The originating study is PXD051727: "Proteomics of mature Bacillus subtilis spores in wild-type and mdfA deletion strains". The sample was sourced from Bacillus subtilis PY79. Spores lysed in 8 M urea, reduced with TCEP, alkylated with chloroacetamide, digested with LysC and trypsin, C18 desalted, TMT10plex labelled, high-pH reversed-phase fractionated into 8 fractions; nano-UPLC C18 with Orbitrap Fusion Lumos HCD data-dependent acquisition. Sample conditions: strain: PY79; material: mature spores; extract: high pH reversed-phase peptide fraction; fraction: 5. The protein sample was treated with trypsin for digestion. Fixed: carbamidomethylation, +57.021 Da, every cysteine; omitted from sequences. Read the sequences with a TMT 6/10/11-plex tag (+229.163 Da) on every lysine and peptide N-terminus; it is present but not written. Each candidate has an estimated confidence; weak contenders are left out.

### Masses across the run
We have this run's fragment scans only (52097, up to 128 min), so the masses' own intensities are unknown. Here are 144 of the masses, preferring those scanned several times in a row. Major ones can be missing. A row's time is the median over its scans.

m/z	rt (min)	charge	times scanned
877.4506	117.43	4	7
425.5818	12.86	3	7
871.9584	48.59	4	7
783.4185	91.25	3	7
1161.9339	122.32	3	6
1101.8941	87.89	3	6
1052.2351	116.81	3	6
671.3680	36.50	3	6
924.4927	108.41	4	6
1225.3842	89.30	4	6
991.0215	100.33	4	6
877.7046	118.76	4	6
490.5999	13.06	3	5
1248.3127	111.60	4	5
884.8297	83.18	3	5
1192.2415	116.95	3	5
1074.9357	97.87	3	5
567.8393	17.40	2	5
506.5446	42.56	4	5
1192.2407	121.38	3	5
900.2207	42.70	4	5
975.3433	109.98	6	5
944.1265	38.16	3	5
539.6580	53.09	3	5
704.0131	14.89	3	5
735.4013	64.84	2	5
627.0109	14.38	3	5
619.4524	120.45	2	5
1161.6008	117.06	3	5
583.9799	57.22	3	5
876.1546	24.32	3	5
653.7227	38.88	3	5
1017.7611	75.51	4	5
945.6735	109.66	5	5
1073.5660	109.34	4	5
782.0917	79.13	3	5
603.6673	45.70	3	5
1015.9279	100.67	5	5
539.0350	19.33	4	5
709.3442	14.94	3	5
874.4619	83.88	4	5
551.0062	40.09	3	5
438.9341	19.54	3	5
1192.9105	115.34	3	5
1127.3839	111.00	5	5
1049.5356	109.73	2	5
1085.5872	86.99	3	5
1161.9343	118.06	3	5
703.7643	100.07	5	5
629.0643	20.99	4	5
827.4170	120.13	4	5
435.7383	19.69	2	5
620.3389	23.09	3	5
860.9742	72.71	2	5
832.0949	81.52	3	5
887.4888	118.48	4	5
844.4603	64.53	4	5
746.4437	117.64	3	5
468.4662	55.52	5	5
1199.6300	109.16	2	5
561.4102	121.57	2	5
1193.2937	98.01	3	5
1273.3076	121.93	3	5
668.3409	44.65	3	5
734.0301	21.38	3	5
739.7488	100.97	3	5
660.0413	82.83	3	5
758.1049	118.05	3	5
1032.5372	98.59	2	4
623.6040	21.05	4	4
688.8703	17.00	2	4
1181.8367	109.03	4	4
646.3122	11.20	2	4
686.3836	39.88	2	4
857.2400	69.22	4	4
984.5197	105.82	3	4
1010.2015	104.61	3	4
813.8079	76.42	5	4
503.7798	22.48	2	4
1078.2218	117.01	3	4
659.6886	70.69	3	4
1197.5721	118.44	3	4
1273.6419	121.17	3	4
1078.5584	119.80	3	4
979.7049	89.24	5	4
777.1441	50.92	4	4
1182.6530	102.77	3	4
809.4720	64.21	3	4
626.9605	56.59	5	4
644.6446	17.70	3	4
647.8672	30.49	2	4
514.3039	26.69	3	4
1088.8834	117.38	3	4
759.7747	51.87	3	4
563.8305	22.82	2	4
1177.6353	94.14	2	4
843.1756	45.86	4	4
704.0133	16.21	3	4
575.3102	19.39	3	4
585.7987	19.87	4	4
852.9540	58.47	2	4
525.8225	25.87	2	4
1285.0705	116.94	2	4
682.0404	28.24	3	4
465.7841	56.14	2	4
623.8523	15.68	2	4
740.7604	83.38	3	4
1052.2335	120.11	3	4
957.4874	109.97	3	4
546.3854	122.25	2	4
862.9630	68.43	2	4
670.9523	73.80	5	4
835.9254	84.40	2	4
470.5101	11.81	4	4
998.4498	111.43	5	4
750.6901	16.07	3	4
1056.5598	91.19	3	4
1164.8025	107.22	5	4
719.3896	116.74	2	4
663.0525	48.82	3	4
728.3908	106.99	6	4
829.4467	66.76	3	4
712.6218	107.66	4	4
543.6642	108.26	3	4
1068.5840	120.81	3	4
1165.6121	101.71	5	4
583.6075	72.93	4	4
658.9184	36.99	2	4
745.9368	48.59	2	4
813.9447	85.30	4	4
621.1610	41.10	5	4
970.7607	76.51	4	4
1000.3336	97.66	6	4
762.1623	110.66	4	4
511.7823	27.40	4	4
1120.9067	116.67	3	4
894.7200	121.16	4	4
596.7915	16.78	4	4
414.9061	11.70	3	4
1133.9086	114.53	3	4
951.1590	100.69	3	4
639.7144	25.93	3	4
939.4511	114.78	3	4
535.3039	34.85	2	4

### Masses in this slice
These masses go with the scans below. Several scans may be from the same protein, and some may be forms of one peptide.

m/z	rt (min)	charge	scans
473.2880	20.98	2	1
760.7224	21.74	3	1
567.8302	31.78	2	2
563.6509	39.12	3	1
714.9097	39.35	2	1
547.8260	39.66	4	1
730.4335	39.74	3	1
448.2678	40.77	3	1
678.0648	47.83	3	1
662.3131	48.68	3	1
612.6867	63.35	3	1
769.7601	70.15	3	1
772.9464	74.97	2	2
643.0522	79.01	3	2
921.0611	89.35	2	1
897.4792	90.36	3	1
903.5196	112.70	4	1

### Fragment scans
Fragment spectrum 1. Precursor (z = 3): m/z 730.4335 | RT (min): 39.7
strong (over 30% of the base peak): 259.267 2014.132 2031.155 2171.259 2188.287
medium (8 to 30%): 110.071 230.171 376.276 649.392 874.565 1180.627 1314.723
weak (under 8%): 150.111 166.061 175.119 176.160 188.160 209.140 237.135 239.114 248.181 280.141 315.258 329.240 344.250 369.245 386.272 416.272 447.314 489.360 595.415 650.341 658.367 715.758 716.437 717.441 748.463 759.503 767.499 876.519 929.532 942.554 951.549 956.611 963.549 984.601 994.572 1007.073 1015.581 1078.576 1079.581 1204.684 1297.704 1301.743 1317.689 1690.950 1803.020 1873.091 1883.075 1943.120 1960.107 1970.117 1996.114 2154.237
Peaks accounted for:
y1	175.119
y5	874.565
y8	1204.684
y14	1803.020
b1	386.272
b7	984.601
b10	1314.723
y9-H2O^2	658.367
b3-NH3	595.415
b5-NH3	767.499
b10-NH3	1297.704
b13-H2O	1883.075
a7	956.611
precursor	2188.287
tag ion	230.171
Likeliest peptide: RILTAAEQSDKQTIR at M+1 0.60
Protein: Uncharacterized protein YuzC (yuzC, O32089), if the peptide is right

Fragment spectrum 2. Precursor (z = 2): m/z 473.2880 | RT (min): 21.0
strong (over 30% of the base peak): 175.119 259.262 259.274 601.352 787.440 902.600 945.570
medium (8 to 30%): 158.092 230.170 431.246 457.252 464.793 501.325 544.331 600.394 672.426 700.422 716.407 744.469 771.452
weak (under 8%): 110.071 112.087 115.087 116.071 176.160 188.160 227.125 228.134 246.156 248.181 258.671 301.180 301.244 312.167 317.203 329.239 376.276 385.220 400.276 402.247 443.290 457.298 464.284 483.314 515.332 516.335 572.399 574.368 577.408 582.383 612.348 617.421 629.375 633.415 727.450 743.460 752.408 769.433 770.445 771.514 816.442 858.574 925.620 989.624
Peaks accounted for:
y1	175.119
y2	246.156
y4	402.247
y5	515.332
y6	629.375
b1	317.203
b2	431.246
b3	544.331
b4	601.352
b5	700.422
b6	771.452
y1-NH3	158.092
y4-NH3	385.220
y6-NH3	612.348
a3	516.335
a5	672.426
a6	743.460
precursor-H2O^2	464.284
precursor	945.570
GVA internal	228.134
imm. R-NH3	112.087
tag ion	230.170
Likeliest peptide: SNIGVAR 0.99
Protein: Protein translocase subunit SecDF (secDF, O32047)

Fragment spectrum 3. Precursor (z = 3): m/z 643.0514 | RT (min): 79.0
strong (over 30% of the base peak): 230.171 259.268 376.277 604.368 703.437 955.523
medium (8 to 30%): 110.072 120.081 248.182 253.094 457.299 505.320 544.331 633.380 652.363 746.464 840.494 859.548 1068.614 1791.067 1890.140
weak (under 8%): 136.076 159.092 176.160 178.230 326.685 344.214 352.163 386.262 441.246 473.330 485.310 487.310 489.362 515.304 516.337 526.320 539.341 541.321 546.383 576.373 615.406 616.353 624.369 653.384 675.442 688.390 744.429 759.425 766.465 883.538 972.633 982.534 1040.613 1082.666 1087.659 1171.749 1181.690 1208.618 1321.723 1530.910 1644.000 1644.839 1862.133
Peaks accounted for:
y1	376.277
y2	505.320
y3	633.380
y4	746.464
y5	859.548
y6	972.633
y7	1087.659
y7^2	544.331
b2	386.262
b3	457.299
b4	604.368
b5	703.437
b6	840.494
b7	955.523
b8	1068.614
b9	1181.690
y2-H2O	487.310
y3-NH3	616.353
a4	576.373
a5	675.442
a8	1040.613
HD internal	253.094
VHD internal	352.163
imm. H	110.072
imm. F	120.081
tag ion	230.171
Likeliest peptide: GVAFVHDILLQEK 0.99
Protein: Uncharacterized ABC transporter ATP-binding protein YybJ (yybJ, P37494)

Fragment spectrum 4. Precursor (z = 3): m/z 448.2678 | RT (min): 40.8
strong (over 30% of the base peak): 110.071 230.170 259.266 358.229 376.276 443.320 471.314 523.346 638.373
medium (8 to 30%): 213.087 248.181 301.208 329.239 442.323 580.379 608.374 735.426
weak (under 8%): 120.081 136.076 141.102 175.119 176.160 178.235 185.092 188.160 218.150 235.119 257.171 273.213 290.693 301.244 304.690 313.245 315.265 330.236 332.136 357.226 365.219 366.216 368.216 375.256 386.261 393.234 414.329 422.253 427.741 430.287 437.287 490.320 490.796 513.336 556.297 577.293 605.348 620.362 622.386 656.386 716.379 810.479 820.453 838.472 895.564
Peaks accounted for:
y1	376.276
y2	523.346
y3	638.373
y4	735.426
y4^2	368.216
b1	301.208
b2	358.229
b3	471.314
b4	608.374
b4^2	304.690
b6	820.453
y3-H2O	620.362
a1	273.213
a2	330.236
a3	443.320
a4	580.379
PN(deam)-CO internal	185.092
PN(deam) internal	213.087
HP internal	235.119
imm. H	110.071
imm. F	120.081
tag ion	230.170
Likeliest peptide: AGIHPN(deam)FK 0.99
Protein: Large ribosomal subunit protein bL31 (rpmE, Q03223)

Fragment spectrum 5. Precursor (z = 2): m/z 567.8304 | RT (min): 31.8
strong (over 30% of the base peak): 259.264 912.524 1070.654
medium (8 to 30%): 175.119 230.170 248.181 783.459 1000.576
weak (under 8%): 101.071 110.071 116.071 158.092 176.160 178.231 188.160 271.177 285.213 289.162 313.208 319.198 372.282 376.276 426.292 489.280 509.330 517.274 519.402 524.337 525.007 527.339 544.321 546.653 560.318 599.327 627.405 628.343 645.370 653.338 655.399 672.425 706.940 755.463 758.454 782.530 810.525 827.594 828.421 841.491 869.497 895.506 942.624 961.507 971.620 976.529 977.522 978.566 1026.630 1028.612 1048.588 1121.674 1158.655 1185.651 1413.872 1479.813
Peaks accounted for:
y1	175.119
y4	544.321
y5	645.370
y6	758.454
y1-NH3	158.092
y2-NH3	271.177
y5-NH3	628.343
b2-CH4SO	426.292
b3-CH4SO	527.339
b4-CH4SO	655.399
b5-CH4SO	783.459
imm. Q	101.071
tag ion	230.170
Likeliest peptide: M(ox)LTQQLR 0.90
Protein: Uncharacterized HTH-type transcriptional regulator YtcD (ytcD, O34533)

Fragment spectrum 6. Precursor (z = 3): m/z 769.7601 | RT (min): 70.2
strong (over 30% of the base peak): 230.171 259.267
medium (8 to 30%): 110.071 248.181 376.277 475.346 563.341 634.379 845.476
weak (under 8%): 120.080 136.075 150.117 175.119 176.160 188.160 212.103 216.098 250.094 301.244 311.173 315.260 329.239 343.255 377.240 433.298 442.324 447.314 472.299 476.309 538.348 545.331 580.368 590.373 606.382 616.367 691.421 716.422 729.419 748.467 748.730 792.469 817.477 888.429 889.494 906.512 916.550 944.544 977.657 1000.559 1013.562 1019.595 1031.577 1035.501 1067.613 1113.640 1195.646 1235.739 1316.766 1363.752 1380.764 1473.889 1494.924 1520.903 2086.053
Peaks accounted for:
y1	376.277
y2	475.346
y3	590.373
y4	691.421
y5	792.469
y6	906.512
y7	1019.595
b1	377.240
b2	476.309
b3	563.341
b4	634.379
b6	845.476
b7	944.544
b8	1031.577
y6-NH3	889.494
b3-H2O	545.331
b4-H2O	616.367
b8-H2O	1013.562
a4	606.382
a6	817.477
a7	916.550
PNV internal	311.173
imm. F	120.080
tag ion	230.171
Likeliest peptide: FVSAPNVSQELNTTDVK 0.99
Protein: Protein translocase subunit SecDF (secDF, O32047)

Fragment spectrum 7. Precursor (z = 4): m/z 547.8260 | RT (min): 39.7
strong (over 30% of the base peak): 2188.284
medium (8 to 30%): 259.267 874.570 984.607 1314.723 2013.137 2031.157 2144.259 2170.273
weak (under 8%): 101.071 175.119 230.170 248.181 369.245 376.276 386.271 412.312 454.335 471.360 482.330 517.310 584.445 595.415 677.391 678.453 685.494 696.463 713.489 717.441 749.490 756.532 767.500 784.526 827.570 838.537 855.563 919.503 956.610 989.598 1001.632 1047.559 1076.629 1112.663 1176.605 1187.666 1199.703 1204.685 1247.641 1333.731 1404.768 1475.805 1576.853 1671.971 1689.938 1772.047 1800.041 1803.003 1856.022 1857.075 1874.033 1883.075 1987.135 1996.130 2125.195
Peaks accounted for:
y1	175.119
y4	517.310
y5	874.570
y6	989.598
y7	1076.629
y8	1204.685
y9	1333.731
y10	1404.768
y11	1475.805
y12	1576.853
y13	1689.938
b1	386.271
b4	713.489
b5	784.526
b6	855.563
b7	984.607
b8	1112.663
b9	1199.703
b10	1314.723
b11	1671.971
b12	1800.041
y8-NH3	1187.666
b2-NH3	482.330
b3-NH3	595.415
b4-NH3	696.463
b5-NH3	767.500
b6-NH3	838.537
b13-H2O	1883.075
a2	471.360
a3	584.445
a4	685.494
a5	756.532
a6	827.570
a7	956.610
a12	1772.047
precursor	2188.284
imm. Q	101.071
tag ion	230.170
Likeliest peptide: RILTAAEQSDKQTIR 0.99
Protein: Uncharacterized protein YuzC (yuzC, O32089)

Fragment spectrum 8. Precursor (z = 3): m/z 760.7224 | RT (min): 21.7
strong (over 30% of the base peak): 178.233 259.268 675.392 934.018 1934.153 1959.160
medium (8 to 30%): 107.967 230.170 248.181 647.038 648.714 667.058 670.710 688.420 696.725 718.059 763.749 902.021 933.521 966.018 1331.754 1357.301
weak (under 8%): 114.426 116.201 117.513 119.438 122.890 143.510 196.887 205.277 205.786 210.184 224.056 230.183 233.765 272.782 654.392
Peaks accounted for: none
Likeliest peptide: unidentified

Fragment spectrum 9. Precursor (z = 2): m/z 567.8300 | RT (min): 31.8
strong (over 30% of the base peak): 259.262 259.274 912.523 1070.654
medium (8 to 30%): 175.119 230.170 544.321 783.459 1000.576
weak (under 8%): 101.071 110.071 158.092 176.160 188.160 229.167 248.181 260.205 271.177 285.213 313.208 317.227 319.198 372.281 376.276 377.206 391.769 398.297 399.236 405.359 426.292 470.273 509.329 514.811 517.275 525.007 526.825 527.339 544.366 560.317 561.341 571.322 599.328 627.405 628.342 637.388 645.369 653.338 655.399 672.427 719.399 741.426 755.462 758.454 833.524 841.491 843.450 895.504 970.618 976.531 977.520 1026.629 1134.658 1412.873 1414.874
The same precursor as scan 5 and at about the same time. Shared peaks include that scan's y1, y4, y5 and y6.
Peaks accounted for:
y1	175.119
y4	544.321
y5	645.369
y6	758.454
b1	377.206
b4	719.399
y1-NH3	158.092
y2-NH3	271.177
y3-NH3	399.236
y5-NH3	628.342
y6-NH3	741.426
b2-CH4SO	426.292
b3-CH4SO	527.339
b4-CH4SO	655.399
b5-CH4SO	783.459
precursor	1134.658
imm. Q	101.071
tag ion	230.170
Likeliest peptide: M(ox)LTQQLR 0.90
Protein: Uncharacterized HTH-type transcriptional regulator YtcD (ytcD, O34533)

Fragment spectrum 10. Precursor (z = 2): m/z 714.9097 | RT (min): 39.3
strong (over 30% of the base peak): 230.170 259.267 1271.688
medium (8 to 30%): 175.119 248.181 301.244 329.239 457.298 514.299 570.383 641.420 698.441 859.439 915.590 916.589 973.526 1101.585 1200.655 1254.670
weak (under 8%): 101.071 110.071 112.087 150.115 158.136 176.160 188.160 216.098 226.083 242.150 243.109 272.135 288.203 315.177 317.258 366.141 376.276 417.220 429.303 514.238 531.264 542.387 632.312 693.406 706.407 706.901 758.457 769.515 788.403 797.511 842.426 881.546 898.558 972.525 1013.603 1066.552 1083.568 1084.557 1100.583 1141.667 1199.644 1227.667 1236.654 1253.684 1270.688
Peaks accounted for:
y1	175.119
y3	417.220
y4	531.264
y5	632.312
y7	788.403
y8	859.439
y9	972.525
y10	1100.583
b1	329.239
b2	457.298
b3	570.383
b4	641.420
b5	698.441
b6	797.511
b7	898.558
y2-NH3	272.135
y4-NH3	514.238
a1	301.244
a2	429.303
a3	542.387
a6	769.515
LAG internal	242.150
imm. Q	101.071
imm. R-NH3	112.087
tag ion	230.170
Likeliest peptide: VQLAGVTNQNR 0.99
Protein: Protein translocase subunit SecDF (secDF, O32047)

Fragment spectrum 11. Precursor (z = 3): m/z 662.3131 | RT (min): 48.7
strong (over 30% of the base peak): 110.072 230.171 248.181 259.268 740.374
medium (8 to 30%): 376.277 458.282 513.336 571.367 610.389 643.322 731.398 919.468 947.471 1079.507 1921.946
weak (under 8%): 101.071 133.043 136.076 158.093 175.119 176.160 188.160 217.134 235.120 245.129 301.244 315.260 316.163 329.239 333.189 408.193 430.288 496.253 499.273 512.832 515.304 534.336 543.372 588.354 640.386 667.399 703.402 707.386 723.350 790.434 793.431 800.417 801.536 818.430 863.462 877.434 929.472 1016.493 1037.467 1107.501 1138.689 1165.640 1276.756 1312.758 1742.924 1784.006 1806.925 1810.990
Peaks accounted for:
y1	175.119
y3	333.189
y4	496.253
y5	643.322
y6	740.374
y7	877.434
y8	1037.467
b1	329.239
b2	458.282
b3	571.367
b4	731.398
b5	818.430
b6	947.471
b7	1107.501
y1-NH3	158.093
y3-NH3	316.163
y6-NH3	723.350
b5-H2O	800.417
a1	301.244
a2	430.288
a3	543.372
a4	703.402
a5	790.434
a7	1079.507
PFY internal	408.193
imm. H	110.072
imm. C(cam)	133.043
imm. Y	136.076
tag ion	230.171
Likeliest peptide: VEICSECHPFYTGR at M+1 0.99
Protein: Large ribosomal subunit protein bL31 (rpmE, Q03223)

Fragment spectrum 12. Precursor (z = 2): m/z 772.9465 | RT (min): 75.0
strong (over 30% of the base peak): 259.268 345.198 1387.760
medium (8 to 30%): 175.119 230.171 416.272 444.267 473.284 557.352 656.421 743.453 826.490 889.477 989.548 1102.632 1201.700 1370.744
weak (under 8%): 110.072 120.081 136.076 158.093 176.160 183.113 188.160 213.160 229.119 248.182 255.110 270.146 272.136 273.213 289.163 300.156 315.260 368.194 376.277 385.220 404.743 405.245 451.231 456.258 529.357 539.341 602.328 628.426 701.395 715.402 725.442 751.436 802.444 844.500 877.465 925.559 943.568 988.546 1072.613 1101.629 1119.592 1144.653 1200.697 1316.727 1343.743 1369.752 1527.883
Peaks accounted for:
y1	175.119
y2	289.163
y4	473.284
y5	602.328
y6	701.395
y7	802.444
y8	889.477
y9	988.546
y10	1101.629
y11	1200.697
b1	345.198
b2	444.267
b3	557.352
b4	656.421
b5	743.453
b6	844.500
b7	943.568
b8	1072.613
y1-NH3	158.093
y2-NH3	272.136
y3-NH3	385.220
y4-NH3	456.258
b3-H2O	539.341
b5-H2O	725.442
b6-H2O	826.490
b7-H2O	925.559
a2	416.272
a3	529.357
a4	628.426
VL internal	213.160
VE internal	229.119
VEA internal	300.156
tag ion	230.171
y10 M+1	1102.632
Likeliest peptide: DVLVSTVEALNR 0.99
Protein: Protein translocase subunit SecDF (secDF, O32047)

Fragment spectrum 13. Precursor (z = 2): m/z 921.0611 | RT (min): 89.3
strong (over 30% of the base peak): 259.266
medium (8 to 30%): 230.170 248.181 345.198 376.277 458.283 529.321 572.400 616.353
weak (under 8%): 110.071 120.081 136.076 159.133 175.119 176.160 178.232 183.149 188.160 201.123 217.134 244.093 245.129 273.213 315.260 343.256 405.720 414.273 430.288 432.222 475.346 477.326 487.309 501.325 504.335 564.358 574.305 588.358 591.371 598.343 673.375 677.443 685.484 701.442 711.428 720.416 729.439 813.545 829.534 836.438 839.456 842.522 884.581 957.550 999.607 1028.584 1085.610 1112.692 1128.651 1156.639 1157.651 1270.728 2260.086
Peaks accounted for:
y1	376.277
y2	475.346
y3	572.400
y4	685.484
y6	813.545
y7	884.581
y8	999.607
y9	1112.692
b1	345.198
b2	458.283
b3	529.321
b4	616.353
b5	729.439
b6	842.522
b7	957.550
b8	1028.584
b9	1085.610
b10	1156.639
b4-H2O	598.343
b5-H2O	711.428
a2	430.288
a3	501.325
a4	588.358
a5	701.442
a10	1128.651
N(deam)AG internal	244.093
tag ion	230.170
Likeliest peptide: DLASILN(deam)AGALPVK 0.99
Protein: Protein translocase subunit SecDF (secDF, O32047)

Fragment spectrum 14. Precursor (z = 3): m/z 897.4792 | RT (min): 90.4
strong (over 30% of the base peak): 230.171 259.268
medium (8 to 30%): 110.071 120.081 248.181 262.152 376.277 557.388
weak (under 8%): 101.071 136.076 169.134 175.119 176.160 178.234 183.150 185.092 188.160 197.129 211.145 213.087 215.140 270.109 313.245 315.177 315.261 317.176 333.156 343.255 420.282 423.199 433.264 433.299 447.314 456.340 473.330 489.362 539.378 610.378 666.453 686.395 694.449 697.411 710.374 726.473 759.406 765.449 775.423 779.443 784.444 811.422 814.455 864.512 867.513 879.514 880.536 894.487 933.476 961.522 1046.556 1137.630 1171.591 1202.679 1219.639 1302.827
Peaks accounted for:
y1	175.119
y2	262.152
y10	1137.630
b4	710.374
b5	811.422
b8	1171.591
imm. Q	101.071
imm. H	110.071
imm. F	120.081
imm. Y	136.076
tag ion	230.171
Likeliest peptide: HEVDTVFNPDGIYISLIGTQSR 0.70
Protein: Uncharacterized protein YuzC (yuzC, O32089), if the peptide is right

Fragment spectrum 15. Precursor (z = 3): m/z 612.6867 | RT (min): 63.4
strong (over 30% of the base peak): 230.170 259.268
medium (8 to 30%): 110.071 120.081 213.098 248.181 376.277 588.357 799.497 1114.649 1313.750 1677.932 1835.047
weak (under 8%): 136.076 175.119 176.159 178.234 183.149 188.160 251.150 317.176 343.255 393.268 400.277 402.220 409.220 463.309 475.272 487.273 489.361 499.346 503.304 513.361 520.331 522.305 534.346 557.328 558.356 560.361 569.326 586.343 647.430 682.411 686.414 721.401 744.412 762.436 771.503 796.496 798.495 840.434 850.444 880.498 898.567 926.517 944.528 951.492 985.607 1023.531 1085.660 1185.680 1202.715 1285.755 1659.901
Peaks accounted for:
y1	175.119
y3	409.220
y4	522.305
y6	721.401
y7	850.444
y8	951.492
b8^2	557.328
y5-NH3^2	317.176
b3-NH3	569.326
b4-NH3	682.411
a3	558.356
imm. F	120.081
tag ion	230.170
Likeliest peptide: AREILATEAQLSFR at M+2 0.90
Protein: Protein translocase subunit SecDF (secDF, O32047)

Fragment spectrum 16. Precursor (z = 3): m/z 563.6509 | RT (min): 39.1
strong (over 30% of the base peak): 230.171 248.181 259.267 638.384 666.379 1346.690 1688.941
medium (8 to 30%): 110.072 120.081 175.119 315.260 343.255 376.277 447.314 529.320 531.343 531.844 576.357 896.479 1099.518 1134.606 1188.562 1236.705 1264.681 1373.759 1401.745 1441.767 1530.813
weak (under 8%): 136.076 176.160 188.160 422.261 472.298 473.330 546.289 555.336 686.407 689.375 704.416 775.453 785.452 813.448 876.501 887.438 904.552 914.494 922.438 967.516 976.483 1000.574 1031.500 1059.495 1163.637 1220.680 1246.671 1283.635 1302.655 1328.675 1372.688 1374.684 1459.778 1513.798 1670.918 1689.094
Peaks accounted for:
y1	376.277
y2	447.314
y3	576.357
y4	704.416
y5	775.453
y6	876.501
y10	1346.690
b1	343.255
b2	472.298
b3	529.320
b4	666.379
b5	813.448
b6	914.494
y4-H2O	686.407
y10-H2O	1328.675
b6-H2O	896.479
b7-H2O	967.516
a1	315.260
a4	638.384
a5	785.452
precursor	1688.941
imm. H	110.072
imm. F	120.081
tag ion	230.171
Likeliest peptide: IEGHFTAQEAK 0.99
Protein: Protein translocase subunit SecDF (secDF, O32047)

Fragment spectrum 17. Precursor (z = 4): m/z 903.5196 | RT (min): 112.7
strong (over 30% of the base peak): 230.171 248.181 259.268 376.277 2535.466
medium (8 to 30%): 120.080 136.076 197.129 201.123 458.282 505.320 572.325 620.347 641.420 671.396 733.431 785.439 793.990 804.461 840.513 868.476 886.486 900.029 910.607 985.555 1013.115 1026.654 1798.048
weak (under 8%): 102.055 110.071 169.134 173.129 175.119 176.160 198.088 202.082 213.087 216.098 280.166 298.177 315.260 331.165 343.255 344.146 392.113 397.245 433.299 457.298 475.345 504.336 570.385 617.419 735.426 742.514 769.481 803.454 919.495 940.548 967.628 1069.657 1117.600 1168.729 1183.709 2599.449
Peaks accounted for:
y1	376.277
y2	505.320
y3	620.347
y4	733.431
y5	804.461
b1	343.255
b2	457.298
b3	570.385
b4	641.420
b5	769.481
b6	840.513
b10^2	793.990
b12^2	900.029
b14^2	1013.115
b15^2	1069.657
b17^2	1183.709
a1	315.260
imm. E	102.055
imm. F	120.080
tag ion	230.171
Likeliest peptide: LNIAQAIFEKPDILLLDEPTNAIDEK 0.99
Protein: Uncharacterized ABC transporter ATP-binding protein YybJ (yybJ, P37494)

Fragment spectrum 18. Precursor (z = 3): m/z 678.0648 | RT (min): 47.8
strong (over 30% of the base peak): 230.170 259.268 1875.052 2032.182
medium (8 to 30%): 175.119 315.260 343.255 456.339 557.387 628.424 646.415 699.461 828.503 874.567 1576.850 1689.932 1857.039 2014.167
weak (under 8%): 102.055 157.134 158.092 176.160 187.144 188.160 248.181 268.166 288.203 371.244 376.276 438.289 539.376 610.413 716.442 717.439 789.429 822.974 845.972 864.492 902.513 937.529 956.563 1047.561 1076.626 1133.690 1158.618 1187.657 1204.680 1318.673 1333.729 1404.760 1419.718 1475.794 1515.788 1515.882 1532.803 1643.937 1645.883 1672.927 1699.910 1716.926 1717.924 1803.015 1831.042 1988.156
Relative to scan 7, the neutral mass is about 156.10 Da lighter. Recurring here: that scan's y5, y7, y8, y9, y10, y11, y12 and y13. Shifted by that mass: that scan's b4 to 557.387 (b3 here), b5 to 628.424 (b4 here), b6 to 699.461 (b5 here), b7 to 828.503 (b6 here), b8 to 956.563 (b7 here).
Peaks accounted for:
y1	175.119
y2	288.203
y5	874.567
y7	1076.626
y8	1204.680
y9	1333.729
y10	1404.760
y11	1475.794
y12	1576.850
y13	1689.932
b1	343.255
b2	456.339
b3	557.387
b4	628.424
b5	699.461
b6	828.503
b7	956.563
b9	1158.618
b10	1515.882
b11	1643.937
y1-NH3	158.092
y3-H2O	371.244
y8-NH3	1187.657
b3-H2O	539.376
b4-H2O	610.413
a1	315.260
precursor	2032.182
imm. E	102.055
tag ion	230.170
Likeliest peptide: ILTAAEQSDKQTIR 0.99
Protein: Uncharacterized protein YuzC (yuzC, O32089)

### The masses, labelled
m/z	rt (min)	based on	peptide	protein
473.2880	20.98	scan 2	SNIGVAR	secDF
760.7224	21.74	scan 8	unknown	-
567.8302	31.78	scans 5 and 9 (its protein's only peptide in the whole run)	M(ox)LTQQLR	ytcD (rests on one peptide)
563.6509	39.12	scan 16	IEGHFTAQEAK	secDF
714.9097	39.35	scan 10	VQLAGVTNQNR	secDF
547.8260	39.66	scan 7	RILTAAEQSDKQTIR	yuzC
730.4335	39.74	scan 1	RILTAAEQSDKQTIR at M+1 (uncertain)	yuzC, if the peptide is right
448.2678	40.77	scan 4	AGIHPN(deam)FK	rpmE
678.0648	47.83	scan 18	ILTAAEQSDKQTIR	yuzC
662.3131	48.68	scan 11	VEICSECHPFYTGR at M+1	rpmE
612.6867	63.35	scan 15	AREILATEAQLSFR at M+2	secDF
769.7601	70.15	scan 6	FVSAPNVSQELNTTDVK	secDF
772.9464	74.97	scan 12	DVLVSTVEALNR	secDF
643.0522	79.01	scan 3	GVAFVHDILLQEK	yybJ
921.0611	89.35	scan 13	DLASILN(deam)AGALPVK	secDF
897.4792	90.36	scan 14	HEVDTVFNPDGIYISLIGTQSR (uncertain)	yuzC, if the peptide is right
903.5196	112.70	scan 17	LNIAQAIFEKPDILLLDEPTNAIDEK	yybJ

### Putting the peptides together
- Scans 2, 6, 10, 12, 13, 15 and 16: 7 peptides of Protein translocase subunit SecDF (secDF, O32047). These scans cover residues 59-70, 92-116, 196-237 and 522-528 of its 737 residues.
- Scans 3 and 17: 2 peptides of Uncharacterized ABC transporter ATP-binding protein YybJ (yybJ, P37494). These scans cover residues 137-175 of its 218 residues.
- Scans 4 and 11: 2 peptides of Large ribosomal subunit protein bL31 (rpmE, Q03223). These scans cover residues 3-10 and 33-46 of its 66 residues.
- Scans 7 and 18: 2 peptides of Uncharacterized protein YuzC (yuzC, O32089). These scans cover residues 58-72 of its 122 residues. Scans 1 and 14 may belong here too.